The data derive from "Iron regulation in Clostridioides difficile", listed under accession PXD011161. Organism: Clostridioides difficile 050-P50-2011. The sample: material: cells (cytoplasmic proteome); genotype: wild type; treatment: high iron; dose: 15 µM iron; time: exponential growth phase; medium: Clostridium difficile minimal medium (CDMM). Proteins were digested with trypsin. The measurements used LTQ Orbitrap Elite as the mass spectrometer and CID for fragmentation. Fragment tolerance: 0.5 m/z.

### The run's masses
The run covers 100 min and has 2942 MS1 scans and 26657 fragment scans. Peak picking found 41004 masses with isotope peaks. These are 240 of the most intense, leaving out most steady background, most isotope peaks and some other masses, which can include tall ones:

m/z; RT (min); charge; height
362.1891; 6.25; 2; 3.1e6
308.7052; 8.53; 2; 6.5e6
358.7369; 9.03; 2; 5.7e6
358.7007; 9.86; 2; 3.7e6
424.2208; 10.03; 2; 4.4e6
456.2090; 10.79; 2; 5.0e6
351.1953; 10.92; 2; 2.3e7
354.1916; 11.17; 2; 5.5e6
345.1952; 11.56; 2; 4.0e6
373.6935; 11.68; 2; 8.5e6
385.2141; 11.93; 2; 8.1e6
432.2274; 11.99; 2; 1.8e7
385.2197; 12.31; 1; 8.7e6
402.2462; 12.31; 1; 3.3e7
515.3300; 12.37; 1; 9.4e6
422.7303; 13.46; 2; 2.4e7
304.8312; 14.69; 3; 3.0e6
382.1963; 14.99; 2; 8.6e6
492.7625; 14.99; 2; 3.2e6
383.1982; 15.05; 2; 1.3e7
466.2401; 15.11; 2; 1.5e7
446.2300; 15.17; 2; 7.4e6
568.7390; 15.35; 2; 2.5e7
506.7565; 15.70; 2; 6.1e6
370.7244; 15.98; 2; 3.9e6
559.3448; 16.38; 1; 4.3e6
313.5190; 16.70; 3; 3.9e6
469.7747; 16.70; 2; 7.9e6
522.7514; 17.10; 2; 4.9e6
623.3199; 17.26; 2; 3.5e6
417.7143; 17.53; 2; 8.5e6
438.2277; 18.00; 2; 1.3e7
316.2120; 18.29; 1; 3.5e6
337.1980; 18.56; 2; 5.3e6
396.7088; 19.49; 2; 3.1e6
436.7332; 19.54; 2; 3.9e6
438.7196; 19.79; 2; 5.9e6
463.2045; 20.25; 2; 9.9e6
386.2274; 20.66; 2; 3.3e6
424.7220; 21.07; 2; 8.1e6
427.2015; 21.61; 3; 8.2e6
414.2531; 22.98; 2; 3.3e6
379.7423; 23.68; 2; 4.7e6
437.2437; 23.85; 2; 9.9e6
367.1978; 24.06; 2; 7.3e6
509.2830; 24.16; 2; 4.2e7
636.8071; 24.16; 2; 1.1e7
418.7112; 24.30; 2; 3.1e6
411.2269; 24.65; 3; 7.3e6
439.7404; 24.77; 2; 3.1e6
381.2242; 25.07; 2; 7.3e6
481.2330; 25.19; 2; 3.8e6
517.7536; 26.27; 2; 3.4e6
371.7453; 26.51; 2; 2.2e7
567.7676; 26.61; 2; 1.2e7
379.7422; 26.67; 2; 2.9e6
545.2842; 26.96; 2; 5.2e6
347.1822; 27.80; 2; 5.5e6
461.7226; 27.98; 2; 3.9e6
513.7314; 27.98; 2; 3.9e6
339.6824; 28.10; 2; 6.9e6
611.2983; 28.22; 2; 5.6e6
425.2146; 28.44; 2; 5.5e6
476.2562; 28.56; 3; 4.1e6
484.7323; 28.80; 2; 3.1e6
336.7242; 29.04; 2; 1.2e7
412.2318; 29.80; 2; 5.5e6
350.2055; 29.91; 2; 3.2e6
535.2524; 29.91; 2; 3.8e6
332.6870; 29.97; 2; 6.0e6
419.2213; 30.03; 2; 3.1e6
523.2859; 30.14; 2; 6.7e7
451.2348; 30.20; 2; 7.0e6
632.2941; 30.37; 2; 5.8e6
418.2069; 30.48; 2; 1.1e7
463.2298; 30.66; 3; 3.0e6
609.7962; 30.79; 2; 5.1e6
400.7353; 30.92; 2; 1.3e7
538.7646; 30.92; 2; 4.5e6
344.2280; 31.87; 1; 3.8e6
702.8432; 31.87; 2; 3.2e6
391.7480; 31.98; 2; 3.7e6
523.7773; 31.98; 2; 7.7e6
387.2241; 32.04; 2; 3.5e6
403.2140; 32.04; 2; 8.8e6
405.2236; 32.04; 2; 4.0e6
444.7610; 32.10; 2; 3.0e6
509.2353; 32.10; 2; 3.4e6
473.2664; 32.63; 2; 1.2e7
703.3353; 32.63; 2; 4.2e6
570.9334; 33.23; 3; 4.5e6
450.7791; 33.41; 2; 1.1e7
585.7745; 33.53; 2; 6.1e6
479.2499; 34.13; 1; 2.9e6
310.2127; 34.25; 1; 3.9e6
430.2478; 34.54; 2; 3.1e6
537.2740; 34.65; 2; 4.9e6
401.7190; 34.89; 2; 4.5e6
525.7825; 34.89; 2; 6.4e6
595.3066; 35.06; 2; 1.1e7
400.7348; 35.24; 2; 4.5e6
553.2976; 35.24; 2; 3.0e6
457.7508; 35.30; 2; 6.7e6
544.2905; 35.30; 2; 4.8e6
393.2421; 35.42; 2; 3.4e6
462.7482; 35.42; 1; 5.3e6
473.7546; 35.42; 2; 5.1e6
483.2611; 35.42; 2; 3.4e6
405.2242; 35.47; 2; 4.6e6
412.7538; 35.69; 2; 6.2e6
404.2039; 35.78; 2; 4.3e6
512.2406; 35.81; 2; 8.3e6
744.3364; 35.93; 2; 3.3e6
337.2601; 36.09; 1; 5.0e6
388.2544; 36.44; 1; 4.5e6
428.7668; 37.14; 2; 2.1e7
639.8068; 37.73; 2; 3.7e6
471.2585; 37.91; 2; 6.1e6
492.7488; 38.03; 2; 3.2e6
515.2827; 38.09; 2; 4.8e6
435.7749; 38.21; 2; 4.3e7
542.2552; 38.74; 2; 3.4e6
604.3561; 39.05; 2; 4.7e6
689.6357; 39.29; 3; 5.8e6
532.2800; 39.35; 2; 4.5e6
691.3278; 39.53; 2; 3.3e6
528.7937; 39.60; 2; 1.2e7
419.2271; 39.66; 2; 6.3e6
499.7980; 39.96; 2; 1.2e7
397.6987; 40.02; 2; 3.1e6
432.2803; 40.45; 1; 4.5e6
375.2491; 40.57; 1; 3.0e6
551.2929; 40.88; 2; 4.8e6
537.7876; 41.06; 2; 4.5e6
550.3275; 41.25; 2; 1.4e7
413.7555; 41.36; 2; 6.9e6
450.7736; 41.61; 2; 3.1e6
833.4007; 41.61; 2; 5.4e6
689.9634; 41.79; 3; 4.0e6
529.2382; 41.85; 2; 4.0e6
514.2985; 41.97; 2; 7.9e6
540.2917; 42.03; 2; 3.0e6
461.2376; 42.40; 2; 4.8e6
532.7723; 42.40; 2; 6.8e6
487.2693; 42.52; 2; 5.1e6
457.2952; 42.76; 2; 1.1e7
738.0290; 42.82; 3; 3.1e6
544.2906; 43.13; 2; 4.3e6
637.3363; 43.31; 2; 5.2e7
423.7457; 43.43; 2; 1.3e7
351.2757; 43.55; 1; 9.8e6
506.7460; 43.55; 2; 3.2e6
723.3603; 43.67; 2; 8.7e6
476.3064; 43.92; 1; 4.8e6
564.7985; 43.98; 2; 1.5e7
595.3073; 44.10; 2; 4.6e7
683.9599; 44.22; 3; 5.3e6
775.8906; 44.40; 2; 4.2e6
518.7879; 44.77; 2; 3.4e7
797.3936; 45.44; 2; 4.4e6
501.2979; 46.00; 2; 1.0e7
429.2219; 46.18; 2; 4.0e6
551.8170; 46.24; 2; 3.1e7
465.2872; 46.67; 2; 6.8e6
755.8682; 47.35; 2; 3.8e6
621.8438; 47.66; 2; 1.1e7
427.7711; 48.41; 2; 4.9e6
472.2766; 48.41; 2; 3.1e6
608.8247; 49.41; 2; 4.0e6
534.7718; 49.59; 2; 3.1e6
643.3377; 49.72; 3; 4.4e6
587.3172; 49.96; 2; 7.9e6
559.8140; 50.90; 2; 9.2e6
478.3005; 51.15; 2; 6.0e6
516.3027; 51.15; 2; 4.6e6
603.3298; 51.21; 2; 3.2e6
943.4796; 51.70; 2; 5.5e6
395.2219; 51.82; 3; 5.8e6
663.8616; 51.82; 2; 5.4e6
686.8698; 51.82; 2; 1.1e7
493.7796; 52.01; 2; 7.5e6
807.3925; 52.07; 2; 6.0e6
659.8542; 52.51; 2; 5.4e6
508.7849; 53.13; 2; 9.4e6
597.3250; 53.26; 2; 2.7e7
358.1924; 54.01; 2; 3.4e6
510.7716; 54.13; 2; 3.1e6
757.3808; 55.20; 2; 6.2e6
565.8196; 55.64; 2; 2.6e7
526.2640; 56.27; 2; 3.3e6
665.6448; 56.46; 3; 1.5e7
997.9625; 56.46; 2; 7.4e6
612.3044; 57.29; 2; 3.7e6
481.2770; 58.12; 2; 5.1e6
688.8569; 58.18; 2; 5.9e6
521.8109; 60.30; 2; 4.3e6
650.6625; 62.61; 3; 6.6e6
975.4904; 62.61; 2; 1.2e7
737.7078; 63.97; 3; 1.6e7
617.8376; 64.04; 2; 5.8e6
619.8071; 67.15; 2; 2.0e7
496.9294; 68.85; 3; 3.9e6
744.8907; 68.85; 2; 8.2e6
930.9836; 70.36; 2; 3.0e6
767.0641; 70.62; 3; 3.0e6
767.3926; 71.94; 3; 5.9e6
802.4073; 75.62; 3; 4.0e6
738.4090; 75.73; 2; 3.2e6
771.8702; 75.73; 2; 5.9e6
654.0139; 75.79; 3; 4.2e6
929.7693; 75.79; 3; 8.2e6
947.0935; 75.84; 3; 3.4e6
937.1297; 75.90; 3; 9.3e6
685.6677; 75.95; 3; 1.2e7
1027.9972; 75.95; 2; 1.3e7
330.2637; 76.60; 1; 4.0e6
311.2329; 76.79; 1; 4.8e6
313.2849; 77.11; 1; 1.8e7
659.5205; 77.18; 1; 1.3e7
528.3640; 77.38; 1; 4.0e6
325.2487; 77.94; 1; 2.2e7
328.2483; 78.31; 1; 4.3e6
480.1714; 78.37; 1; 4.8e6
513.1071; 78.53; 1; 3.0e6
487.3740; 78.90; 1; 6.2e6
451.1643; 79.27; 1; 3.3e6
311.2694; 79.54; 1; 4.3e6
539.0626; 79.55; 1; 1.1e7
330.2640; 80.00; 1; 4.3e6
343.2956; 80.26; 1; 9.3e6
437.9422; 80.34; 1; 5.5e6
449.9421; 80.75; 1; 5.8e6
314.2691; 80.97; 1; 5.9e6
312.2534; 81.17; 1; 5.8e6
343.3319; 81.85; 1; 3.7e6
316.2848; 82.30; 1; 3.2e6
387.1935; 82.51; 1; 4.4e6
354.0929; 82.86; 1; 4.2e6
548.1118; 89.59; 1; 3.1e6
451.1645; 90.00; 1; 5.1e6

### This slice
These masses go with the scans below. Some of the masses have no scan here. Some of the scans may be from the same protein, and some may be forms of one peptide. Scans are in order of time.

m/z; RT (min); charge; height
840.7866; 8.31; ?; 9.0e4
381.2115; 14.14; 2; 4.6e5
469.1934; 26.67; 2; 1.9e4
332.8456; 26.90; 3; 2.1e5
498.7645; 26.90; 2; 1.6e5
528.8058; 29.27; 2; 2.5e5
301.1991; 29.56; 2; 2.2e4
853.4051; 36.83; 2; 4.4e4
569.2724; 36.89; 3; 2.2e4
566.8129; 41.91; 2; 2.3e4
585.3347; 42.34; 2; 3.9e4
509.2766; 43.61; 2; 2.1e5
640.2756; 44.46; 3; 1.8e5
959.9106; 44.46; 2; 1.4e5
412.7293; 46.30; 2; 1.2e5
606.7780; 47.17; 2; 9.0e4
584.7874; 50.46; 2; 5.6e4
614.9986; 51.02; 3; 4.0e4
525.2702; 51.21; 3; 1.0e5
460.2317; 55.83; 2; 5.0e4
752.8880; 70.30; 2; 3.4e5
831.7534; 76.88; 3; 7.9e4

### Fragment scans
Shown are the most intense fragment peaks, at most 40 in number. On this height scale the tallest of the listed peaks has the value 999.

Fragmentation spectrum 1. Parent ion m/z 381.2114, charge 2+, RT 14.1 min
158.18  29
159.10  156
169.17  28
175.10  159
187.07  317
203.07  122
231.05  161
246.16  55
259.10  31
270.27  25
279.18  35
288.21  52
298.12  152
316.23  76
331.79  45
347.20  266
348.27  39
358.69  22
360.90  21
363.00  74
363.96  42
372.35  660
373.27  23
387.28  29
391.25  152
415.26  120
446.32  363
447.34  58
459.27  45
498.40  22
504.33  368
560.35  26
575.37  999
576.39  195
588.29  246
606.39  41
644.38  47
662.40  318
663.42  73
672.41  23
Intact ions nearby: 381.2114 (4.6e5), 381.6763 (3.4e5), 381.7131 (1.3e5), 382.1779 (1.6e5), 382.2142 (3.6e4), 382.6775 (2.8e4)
Assignments: 158.18 [y1-NH3], 159.10 [a2], 169.17 [b2-H2O], 175.10 [y1], 187.07 [b2], 246.16 [y2], 298.12 [b3-H2O], 316.23 [b3], 331.79 [y6^2], 347.20 [y3], 372.35 [prec-H2O^2], 387.28 [a4], 415.26 [b4], 446.32 [y4], 447.34 [y4 iso1], 575.37 [y5], 576.39 [y5 iso1], 644.38 [y6-H2O], 662.40 [y6], 663.42 [y6 iso1]
Suggested sequence: VSEVTAR
Confidence: very high

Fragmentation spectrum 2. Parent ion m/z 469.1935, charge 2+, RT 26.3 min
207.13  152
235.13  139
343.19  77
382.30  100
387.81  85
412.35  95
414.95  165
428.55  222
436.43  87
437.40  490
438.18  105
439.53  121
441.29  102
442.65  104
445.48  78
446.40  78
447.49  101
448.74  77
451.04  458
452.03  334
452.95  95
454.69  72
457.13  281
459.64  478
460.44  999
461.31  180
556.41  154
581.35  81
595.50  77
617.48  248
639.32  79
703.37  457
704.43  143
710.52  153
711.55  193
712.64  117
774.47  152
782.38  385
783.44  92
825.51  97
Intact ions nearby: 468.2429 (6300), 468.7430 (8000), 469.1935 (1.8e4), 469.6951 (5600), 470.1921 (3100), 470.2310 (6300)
Assignments: 207.13 [a2], 235.13 [b2], 343.19 [y5-H2O^2], 382.30 [b3], 387.81 [y6^2], 441.29 [y3], 460.44 [prec-H2O^2], 556.41 [y4], 703.37 [y5], 704.43 [y5 iso1], 774.47 [y6]
Suggested sequence: YAM[+15.9949]DM[+15.9949]FK
Confidence: high

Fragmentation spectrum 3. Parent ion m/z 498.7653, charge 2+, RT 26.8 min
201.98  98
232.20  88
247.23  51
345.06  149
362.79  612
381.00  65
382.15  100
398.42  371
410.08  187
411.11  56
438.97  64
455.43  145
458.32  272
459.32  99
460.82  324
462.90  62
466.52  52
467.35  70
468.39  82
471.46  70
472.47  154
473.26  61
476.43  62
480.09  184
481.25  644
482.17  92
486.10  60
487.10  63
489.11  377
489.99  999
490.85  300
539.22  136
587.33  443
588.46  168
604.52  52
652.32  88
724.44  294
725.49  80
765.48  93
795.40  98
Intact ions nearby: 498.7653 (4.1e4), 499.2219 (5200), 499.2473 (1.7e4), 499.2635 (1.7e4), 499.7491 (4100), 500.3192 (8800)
Assignments: 201.98 [b2], 232.20 [y2], 362.79 [y6^2], 382.15 [a4], 398.42 [y7^2], 410.08 [b4], 411.11 [b4 iso1], 455.43 [y8^2], 458.32 [y4], 459.32 [y4 iso1], 489.99 [prec-H2O^2], 539.22 [b5], 587.33 [y5], 588.46 [y5 iso1], 652.32 [b6], 724.44 [y6], 725.49 [y6 iso1], 765.48 [b7], 795.40 [y7]
Suggested sequence: SNAHELLGR
Confidence: very high

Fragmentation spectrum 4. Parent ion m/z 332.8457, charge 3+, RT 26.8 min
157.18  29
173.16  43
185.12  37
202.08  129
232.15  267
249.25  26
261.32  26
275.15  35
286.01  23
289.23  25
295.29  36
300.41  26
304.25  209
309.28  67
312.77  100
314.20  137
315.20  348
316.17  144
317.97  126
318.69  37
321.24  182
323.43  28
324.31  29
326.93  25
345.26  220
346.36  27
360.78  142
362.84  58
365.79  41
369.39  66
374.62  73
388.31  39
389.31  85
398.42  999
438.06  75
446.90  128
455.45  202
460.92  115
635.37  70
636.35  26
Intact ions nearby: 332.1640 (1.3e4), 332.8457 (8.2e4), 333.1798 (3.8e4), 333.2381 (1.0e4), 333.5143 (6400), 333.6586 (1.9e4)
The same neutral mass as scan 3, in a different charge state and at about the same time. Recurring here: scan 3's b2, y2, y6^2, y7^2 and y8^2.
Assignments: 185.12 [b2-NH3], 202.08 [b2], 232.15 [y2], 345.26 [y3], 362.84 [y6^2], 389.31 [y7-H2O^2], 398.42 [y7^2], 455.45 [y8^2]
Suggested sequence: SNAHELLGR
Confidence: very high

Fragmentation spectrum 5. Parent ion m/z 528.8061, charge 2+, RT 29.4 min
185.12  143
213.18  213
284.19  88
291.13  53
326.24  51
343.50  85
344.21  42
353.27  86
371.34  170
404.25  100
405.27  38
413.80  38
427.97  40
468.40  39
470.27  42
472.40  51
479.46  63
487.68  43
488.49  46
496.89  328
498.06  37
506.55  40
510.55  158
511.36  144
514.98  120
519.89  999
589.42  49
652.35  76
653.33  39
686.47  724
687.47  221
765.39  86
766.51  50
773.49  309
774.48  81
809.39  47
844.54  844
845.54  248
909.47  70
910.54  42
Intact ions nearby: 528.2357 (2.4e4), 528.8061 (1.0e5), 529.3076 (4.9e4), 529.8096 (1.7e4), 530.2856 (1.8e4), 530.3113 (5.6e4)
Assignments: 185.12 [a2], 213.18 [b2], 284.19 [b3], 353.27 [b4-H2O], 371.34 [b4], 413.80 [y10-H2O^2], 468.40 [b5], 479.46 [y11^2], 519.89 [prec-H2O^2], 589.42 [y7], 652.35 [b8-NH3], 653.33 [b8-NH3 iso1], 686.47 [y8], 687.47 [y8 iso1], 773.49 [y9], 774.48 [y9 iso1], 844.54 [y10], 845.54 [y10 iso1], 910.54 [b11]
Suggested sequence: VLASPGGSGAIK
Confidence: very high

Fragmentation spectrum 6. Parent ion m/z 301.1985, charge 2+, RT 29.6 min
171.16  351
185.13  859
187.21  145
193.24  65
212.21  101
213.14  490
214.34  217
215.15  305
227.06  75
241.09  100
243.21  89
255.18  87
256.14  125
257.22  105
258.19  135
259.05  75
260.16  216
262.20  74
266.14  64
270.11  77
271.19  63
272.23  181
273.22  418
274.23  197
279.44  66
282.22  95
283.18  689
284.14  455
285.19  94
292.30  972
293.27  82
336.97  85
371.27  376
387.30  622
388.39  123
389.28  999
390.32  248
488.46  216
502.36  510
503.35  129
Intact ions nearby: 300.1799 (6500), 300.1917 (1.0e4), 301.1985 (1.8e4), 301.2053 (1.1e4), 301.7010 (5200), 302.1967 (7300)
Assignments: none
Suggested sequence: unknown

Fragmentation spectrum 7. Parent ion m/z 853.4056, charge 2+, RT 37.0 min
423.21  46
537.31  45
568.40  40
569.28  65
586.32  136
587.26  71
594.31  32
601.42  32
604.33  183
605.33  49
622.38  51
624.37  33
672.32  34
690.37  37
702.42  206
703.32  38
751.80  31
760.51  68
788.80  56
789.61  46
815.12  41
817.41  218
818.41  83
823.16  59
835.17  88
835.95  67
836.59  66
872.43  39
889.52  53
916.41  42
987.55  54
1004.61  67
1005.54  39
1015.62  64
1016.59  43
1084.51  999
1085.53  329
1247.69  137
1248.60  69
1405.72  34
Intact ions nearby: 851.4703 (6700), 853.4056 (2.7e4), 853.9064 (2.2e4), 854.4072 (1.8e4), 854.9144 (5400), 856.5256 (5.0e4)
Assignments: 594.31 [a6], 604.33 [b6-H2O], 622.38 [b6], 624.37 [y11^2], 702.42 [y6 or b7-NH3], 760.51 [y14^2], 817.41 [y7], 818.41 [y7 iso1], 872.43 [b9-NH3], 889.52 [b9], 916.41 [y8], 1004.61 [b10], 1005.54 [b10 iso1], 1084.51 [y10], 1085.53 [y10 iso1], 1247.69 [y11], 1248.60 [y11 iso1], 1405.72 [y13]
Suggested sequence: SVNGTYPAVDPENTNK
Confidence: very high

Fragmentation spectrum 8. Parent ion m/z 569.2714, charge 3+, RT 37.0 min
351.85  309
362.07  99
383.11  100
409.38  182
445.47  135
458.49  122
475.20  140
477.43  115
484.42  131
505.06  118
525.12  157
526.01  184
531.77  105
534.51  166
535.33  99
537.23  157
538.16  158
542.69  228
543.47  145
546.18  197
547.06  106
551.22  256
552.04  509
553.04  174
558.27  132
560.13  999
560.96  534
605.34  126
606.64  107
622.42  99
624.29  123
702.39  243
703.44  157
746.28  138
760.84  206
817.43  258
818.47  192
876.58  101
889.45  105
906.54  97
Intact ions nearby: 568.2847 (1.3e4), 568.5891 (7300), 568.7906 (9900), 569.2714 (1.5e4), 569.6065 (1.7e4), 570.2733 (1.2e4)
Same neutral mass as scan 7, in a different charge state and at about the same time. Recurring here: scan 7's b6, b9, y7 and y11^2.
Assignments: 351.85 [y6^2], 362.07 [y3], 409.38 [y7^2], 445.47 [b9^2], 551.22 [b11^2], 605.34 [y5], 622.42 [b6], 624.29 [y11^2], 702.39 [y6], 817.43 [y7], 889.45 [b9]
Suggested sequence: SVNGTYPAVDPENTNK
Confidence: very high

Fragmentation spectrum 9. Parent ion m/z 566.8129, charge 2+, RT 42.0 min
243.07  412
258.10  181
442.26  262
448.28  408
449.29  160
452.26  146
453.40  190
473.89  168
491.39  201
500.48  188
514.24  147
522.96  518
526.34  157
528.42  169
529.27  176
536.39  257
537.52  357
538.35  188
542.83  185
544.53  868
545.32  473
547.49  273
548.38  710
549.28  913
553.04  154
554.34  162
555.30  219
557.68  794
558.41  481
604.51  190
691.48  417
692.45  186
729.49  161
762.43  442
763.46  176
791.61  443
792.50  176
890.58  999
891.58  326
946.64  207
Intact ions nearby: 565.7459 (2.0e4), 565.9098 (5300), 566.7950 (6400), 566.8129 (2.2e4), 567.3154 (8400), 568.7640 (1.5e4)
Assignments: 258.10 [b3], 442.26 [b5], 473.89 [y10^2], 491.39 [y5], 529.27 [b6], 557.68 [prec-H2O^2], 604.51 [y6], 691.48 [y7], 692.45 [y7 iso1], 729.49 [b8], 762.43 [y8], 763.46 [y8 iso1], 946.64 [y10]
Suggested sequence: GEALASISAVSK
Confidence: very high

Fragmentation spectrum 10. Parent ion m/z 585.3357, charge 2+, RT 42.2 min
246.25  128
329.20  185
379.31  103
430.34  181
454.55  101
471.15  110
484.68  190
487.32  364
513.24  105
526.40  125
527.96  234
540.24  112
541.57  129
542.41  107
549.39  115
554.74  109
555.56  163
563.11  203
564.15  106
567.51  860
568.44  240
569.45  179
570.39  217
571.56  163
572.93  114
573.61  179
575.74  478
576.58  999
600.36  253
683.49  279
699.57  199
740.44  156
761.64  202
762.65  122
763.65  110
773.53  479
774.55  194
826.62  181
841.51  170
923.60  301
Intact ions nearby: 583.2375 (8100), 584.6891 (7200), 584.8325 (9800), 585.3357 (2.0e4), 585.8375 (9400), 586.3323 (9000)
Assignments: 329.20 [y3], 430.34 [y4], 487.32 [y5], 570.39 [b6], 576.58 [prec-H2O^2], 600.36 [y6], 683.49 [b7], 699.57 [y7], 740.44 [b8], 841.51 [b9]
Suggested sequence: SGVQVVIGTPGR
Confidence: very high

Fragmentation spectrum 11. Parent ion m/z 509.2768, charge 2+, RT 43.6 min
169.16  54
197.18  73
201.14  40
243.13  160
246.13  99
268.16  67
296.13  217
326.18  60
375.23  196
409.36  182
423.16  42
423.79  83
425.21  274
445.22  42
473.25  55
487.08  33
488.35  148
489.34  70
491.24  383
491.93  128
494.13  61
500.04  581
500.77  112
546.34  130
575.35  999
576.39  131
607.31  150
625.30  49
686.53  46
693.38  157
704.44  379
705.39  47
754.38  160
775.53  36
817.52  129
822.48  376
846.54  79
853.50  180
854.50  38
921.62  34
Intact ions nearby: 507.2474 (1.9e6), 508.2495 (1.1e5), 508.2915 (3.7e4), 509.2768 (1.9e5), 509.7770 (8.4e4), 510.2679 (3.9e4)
Assignments: 201.14 [b2], 246.13 [y2], 296.13 [b3-H2O], 375.23 [y3], 409.36 [y7^2], 425.21 [b4-H2O], 488.35 [y4], 500.04 [prec-H2O^2], 575.35 [y5], 576.39 [y5 iso1], 625.30 [b6-H2O], 686.53 [y6-H2O], 704.44 [y6], 705.39 [y6 iso1], 754.38 [b7-H2O], 817.52 [y7], 853.50 [b8-H2O], 854.50 [b8-H2O iso1]
Suggested sequence: EALESLEVK
Confidence: very high

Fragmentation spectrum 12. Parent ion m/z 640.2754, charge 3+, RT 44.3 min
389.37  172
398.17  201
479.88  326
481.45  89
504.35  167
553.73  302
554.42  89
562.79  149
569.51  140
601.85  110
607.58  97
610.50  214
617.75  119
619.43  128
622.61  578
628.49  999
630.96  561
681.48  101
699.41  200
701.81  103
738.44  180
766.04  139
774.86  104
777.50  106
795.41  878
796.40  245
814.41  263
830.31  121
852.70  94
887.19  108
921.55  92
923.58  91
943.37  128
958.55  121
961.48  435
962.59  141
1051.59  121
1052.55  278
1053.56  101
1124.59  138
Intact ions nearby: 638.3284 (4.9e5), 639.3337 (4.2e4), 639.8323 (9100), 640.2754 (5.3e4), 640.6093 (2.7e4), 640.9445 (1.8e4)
Assignments: 389.37 [y4], 398.17 [y8^2], 479.88 [y9^2], 481.45 [b8^2], 504.35 [y5], 553.73 [y10^2 or b9-H2O^2], 562.79 [b9^2], 601.85 [y11-H2O^2], 628.49 [b5], 681.48 [b6-H2O], 699.41 [b6], 738.44 [y7], 766.04 [b13^2 or y14-H2O^2], 774.86 [y14^2], 795.41 [y8], 814.41 [b7], 887.19 [b16^2], 958.55 [y9], 961.48 [b8], 962.59 [b8 iso1], 1124.59 [b9]
Suggested sequence: ELQQEADFYGSM[+15.9949]DGANK
Confidence: very high

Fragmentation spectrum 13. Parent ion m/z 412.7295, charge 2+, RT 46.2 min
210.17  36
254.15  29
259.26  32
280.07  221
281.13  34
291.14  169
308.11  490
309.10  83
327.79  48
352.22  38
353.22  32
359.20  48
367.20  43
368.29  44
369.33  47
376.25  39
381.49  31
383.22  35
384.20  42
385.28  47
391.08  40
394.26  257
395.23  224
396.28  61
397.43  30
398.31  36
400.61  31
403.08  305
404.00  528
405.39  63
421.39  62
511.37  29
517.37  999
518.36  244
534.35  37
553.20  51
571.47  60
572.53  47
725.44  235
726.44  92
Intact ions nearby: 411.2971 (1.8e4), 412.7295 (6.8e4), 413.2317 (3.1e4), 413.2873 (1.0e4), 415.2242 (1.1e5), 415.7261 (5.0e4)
Assignments: none
Suggested sequence: unidentified

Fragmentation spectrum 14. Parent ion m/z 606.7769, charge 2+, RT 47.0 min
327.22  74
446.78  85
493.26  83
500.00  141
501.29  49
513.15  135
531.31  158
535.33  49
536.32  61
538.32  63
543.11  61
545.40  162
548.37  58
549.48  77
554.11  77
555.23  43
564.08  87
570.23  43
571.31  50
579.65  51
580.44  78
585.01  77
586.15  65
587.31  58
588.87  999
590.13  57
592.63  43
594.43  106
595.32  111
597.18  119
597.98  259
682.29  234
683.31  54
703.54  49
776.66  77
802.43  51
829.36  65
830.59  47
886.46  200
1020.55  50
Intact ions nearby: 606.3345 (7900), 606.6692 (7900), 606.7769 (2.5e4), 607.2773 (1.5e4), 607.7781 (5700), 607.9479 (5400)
Assignments: none
Suggested sequence: none found

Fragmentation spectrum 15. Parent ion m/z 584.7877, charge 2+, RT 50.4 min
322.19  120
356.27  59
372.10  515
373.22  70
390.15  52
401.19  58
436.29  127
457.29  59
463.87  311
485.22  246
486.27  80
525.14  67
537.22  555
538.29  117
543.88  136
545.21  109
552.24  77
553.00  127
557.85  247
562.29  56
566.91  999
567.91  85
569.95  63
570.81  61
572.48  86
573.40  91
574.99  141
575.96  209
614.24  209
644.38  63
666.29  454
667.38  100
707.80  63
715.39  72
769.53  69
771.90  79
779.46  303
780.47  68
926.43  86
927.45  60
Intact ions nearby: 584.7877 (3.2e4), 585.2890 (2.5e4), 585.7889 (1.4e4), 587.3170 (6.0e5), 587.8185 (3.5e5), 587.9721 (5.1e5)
Assignments: 322.19 [y2], 372.10 [b3-H2O], 373.22 [b3-H2O iso1], 390.15 [b3], 436.29 [y3], 463.87 [y7^2], 485.22 [b4-H2O], 537.22 [y4], 538.29 [y4 iso1], 575.96 [prec-H2O^2], 614.24 [b5-H2O], 666.29 [y5], 667.38 [y5 iso1], 715.39 [b6-H2O], 779.46 [y6], 780.47 [y6 iso1], 926.43 [y7], 927.45 [y7 iso1]
Suggested sequence: EIM[+15.9949]LETNFR
Confidence: very high

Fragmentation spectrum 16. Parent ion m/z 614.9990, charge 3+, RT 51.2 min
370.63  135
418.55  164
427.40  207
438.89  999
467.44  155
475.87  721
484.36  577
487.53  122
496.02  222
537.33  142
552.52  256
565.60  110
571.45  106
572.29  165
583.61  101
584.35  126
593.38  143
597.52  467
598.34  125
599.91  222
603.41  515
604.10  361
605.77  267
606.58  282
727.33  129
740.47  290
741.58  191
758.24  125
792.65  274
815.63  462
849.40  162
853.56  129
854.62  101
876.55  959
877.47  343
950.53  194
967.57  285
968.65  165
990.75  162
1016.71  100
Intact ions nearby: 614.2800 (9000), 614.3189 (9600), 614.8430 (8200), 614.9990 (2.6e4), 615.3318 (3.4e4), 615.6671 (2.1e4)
Assignments: 418.55 [b7-H2O^2], 427.40 [b7^2], 438.89 [y7^2], 484.36 [b8^2], 496.02 [y8^2], 537.33 [y4], 552.52 [y9^2], 740.47 [b6], 792.65 [b13^2], 849.40 [b14^2], 853.56 [b7], 876.55 [y7], 877.47 [y7 iso1], 967.57 [b8], 968.65 [b8 iso1], 990.75 [y8]
Suggested sequence: IRDNLQLNPNQYNIK
Confidence: high

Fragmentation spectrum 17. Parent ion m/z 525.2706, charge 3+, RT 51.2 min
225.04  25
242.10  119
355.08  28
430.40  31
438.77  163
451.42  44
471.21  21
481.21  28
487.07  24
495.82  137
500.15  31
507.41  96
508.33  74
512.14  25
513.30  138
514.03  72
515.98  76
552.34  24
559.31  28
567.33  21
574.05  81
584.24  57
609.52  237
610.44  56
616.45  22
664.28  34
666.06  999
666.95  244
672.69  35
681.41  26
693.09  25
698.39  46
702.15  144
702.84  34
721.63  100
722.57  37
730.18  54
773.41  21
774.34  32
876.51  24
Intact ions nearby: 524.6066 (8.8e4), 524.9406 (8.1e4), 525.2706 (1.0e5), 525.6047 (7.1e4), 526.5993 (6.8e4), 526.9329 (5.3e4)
Compared with scan 16, the neutral mass is about 269.19 Da lighter. The peaks in common include scan 16's y7, y7^2, y8^2 and y9^2. Shifted by that mass: that scan's b6 to 471.21 (b4 here), b7 to 584.24 (b5 here), b8 to 698.39 (b6 here).
Assignments: 242.10 [y2-H2O], 438.77 [y7^2], 471.21 [b4], 495.82 [y8^2], 552.34 [y9^2], 567.33 [b5-NH3], 584.24 [b5], 616.45 [y10^2], 698.39 [b6], 730.18 [y12^2], 876.51 [y7]
Suggested sequence: DNLQLNPNQYNIK
Confidence: very high

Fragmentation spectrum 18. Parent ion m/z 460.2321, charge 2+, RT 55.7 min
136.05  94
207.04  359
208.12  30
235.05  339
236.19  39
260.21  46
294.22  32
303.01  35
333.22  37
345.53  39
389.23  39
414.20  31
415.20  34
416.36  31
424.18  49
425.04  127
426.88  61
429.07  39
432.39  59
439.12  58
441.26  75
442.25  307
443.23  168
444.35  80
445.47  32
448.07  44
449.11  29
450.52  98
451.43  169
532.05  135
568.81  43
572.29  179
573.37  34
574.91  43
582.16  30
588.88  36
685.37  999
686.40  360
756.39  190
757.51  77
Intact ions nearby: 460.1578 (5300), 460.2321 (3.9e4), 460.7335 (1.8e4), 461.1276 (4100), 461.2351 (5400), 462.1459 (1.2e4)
Assignments: 207.04 [a2], 235.05 [b2], 294.22 [y2], 451.43 [prec-H2O^2], 572.29 [y4], 573.37 [y4 iso1], 685.37 [y5], 686.40 [y5 iso1], 756.39 [y6], 757.51 [y6 iso1]
Suggested sequence: YALDYFK
Confidence: very high

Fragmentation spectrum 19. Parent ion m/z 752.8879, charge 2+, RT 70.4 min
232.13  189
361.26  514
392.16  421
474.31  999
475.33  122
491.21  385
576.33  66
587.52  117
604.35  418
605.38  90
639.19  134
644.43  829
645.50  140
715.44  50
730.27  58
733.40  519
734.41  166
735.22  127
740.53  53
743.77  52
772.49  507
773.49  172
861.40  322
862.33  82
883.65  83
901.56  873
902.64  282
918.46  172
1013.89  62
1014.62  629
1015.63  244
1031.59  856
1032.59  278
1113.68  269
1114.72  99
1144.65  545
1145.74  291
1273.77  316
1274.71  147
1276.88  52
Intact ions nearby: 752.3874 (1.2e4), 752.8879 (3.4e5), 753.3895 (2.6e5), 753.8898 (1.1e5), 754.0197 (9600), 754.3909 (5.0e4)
Assignments: none
Suggested sequence: none found

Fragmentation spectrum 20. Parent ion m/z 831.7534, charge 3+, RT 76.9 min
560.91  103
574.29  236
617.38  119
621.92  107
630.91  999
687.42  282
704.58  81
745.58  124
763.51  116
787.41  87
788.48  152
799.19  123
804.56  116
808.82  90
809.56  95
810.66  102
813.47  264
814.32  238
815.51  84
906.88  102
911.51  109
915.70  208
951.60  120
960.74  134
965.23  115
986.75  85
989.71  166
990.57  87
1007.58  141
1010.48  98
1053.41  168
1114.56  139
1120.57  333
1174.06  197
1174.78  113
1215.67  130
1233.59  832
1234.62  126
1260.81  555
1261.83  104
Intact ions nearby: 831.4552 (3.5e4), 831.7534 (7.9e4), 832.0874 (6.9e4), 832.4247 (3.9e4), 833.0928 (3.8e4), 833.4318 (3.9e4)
Assignments: 574.29 [y5], 617.38 [b11^2], 630.91 [y11^2], 687.42 [y6 or y12^2], 763.51 [b7], 788.48 [y7], 808.82 [y14^2], 915.70 [y16^2], 951.60 [b17-H2O^2], 960.74 [b17^2], 965.23 [y17^2], 1007.58 [b9], 1053.41 [b19^2], 1120.57 [b10], 1215.67 [b11-H2O], 1233.59 [b11], 1234.62 [b11 iso1], 1260.81 [y11], 1261.83 [y11 iso1]
Suggested sequence: ENYSAVVDELIPDLM[+15.9949]TLGEIQK
Confidence: high

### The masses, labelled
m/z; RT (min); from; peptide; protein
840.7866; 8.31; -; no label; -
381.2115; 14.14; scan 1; VSEVTAR; flhA
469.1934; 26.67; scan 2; YAM[+15.9949]DM[+15.9949]FK; ppaC
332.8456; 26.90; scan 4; SNAHELLGR; flhA
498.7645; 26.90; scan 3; SNAHELLGR; flhA
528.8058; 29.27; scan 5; VLASPGGSGAIK; Aminotransferase class I/II-fold pyridoxal phosphate-dependent enzyme (A0A9P3WS97)
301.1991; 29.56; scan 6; no label; -
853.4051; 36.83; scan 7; SVNGTYPAVDPENTNK; flhA
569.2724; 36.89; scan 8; SVNGTYPAVDPENTNK; flhA
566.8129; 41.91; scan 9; GEALASISAVSK; mutL
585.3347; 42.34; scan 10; SGVQVVIGTPGR; ATP-dependent RNA helicase CshA (A0AAX3H1L7)
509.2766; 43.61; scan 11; EALESLEVK; Aminotransferase class I/II-fold pyridoxal phosphate-dependent enzyme (A0A9P3WS97)
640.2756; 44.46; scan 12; ELQQEADFYGSM[+15.9949]DGANK; flhA
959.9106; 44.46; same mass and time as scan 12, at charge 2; ELQQEADFYGSM[+15.9949]DGANK; flhA
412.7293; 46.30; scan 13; no label; -
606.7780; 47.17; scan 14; no label; -
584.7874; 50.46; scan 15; EIM[+15.9949]LETNFR; ppaC
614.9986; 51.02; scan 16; IRDNLQLNPNQYNIK; flhA
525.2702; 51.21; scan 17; DNLQLNPNQYNIK; flhA
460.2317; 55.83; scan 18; YALDYFK; ppaC
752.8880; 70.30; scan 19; no label; -
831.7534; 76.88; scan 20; ENYSAVVDELIPDLM[+15.9949]TLGEIQK; flhA

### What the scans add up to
- Scans 1, 3, 4, 7, 8, 12, 16, 17 and 20: 7 peptides of Flagellar biosynthesis protein FlhA (flhA, Q18CZ8). These scans cover residues 133-139, 172-188, 394-408, 485-493, 505-526 and 604-619 of its 691 residues.
- Scans 2, 15 and 18: 3 peptides of inorganic diphosphatase (ppaC, Q18D73). These scans cover residues 47-53, 262-270 and 407-413 of its 532 residues.
- Scans 5 and 11: 2 peptides of Aminotransferase class I/II-fold pyridoxal phosphate-dependent enzyme (KRQ00_001031, A0A9P3WS97). These scans cover residues 103-114 and 408-416 of its 419 residues.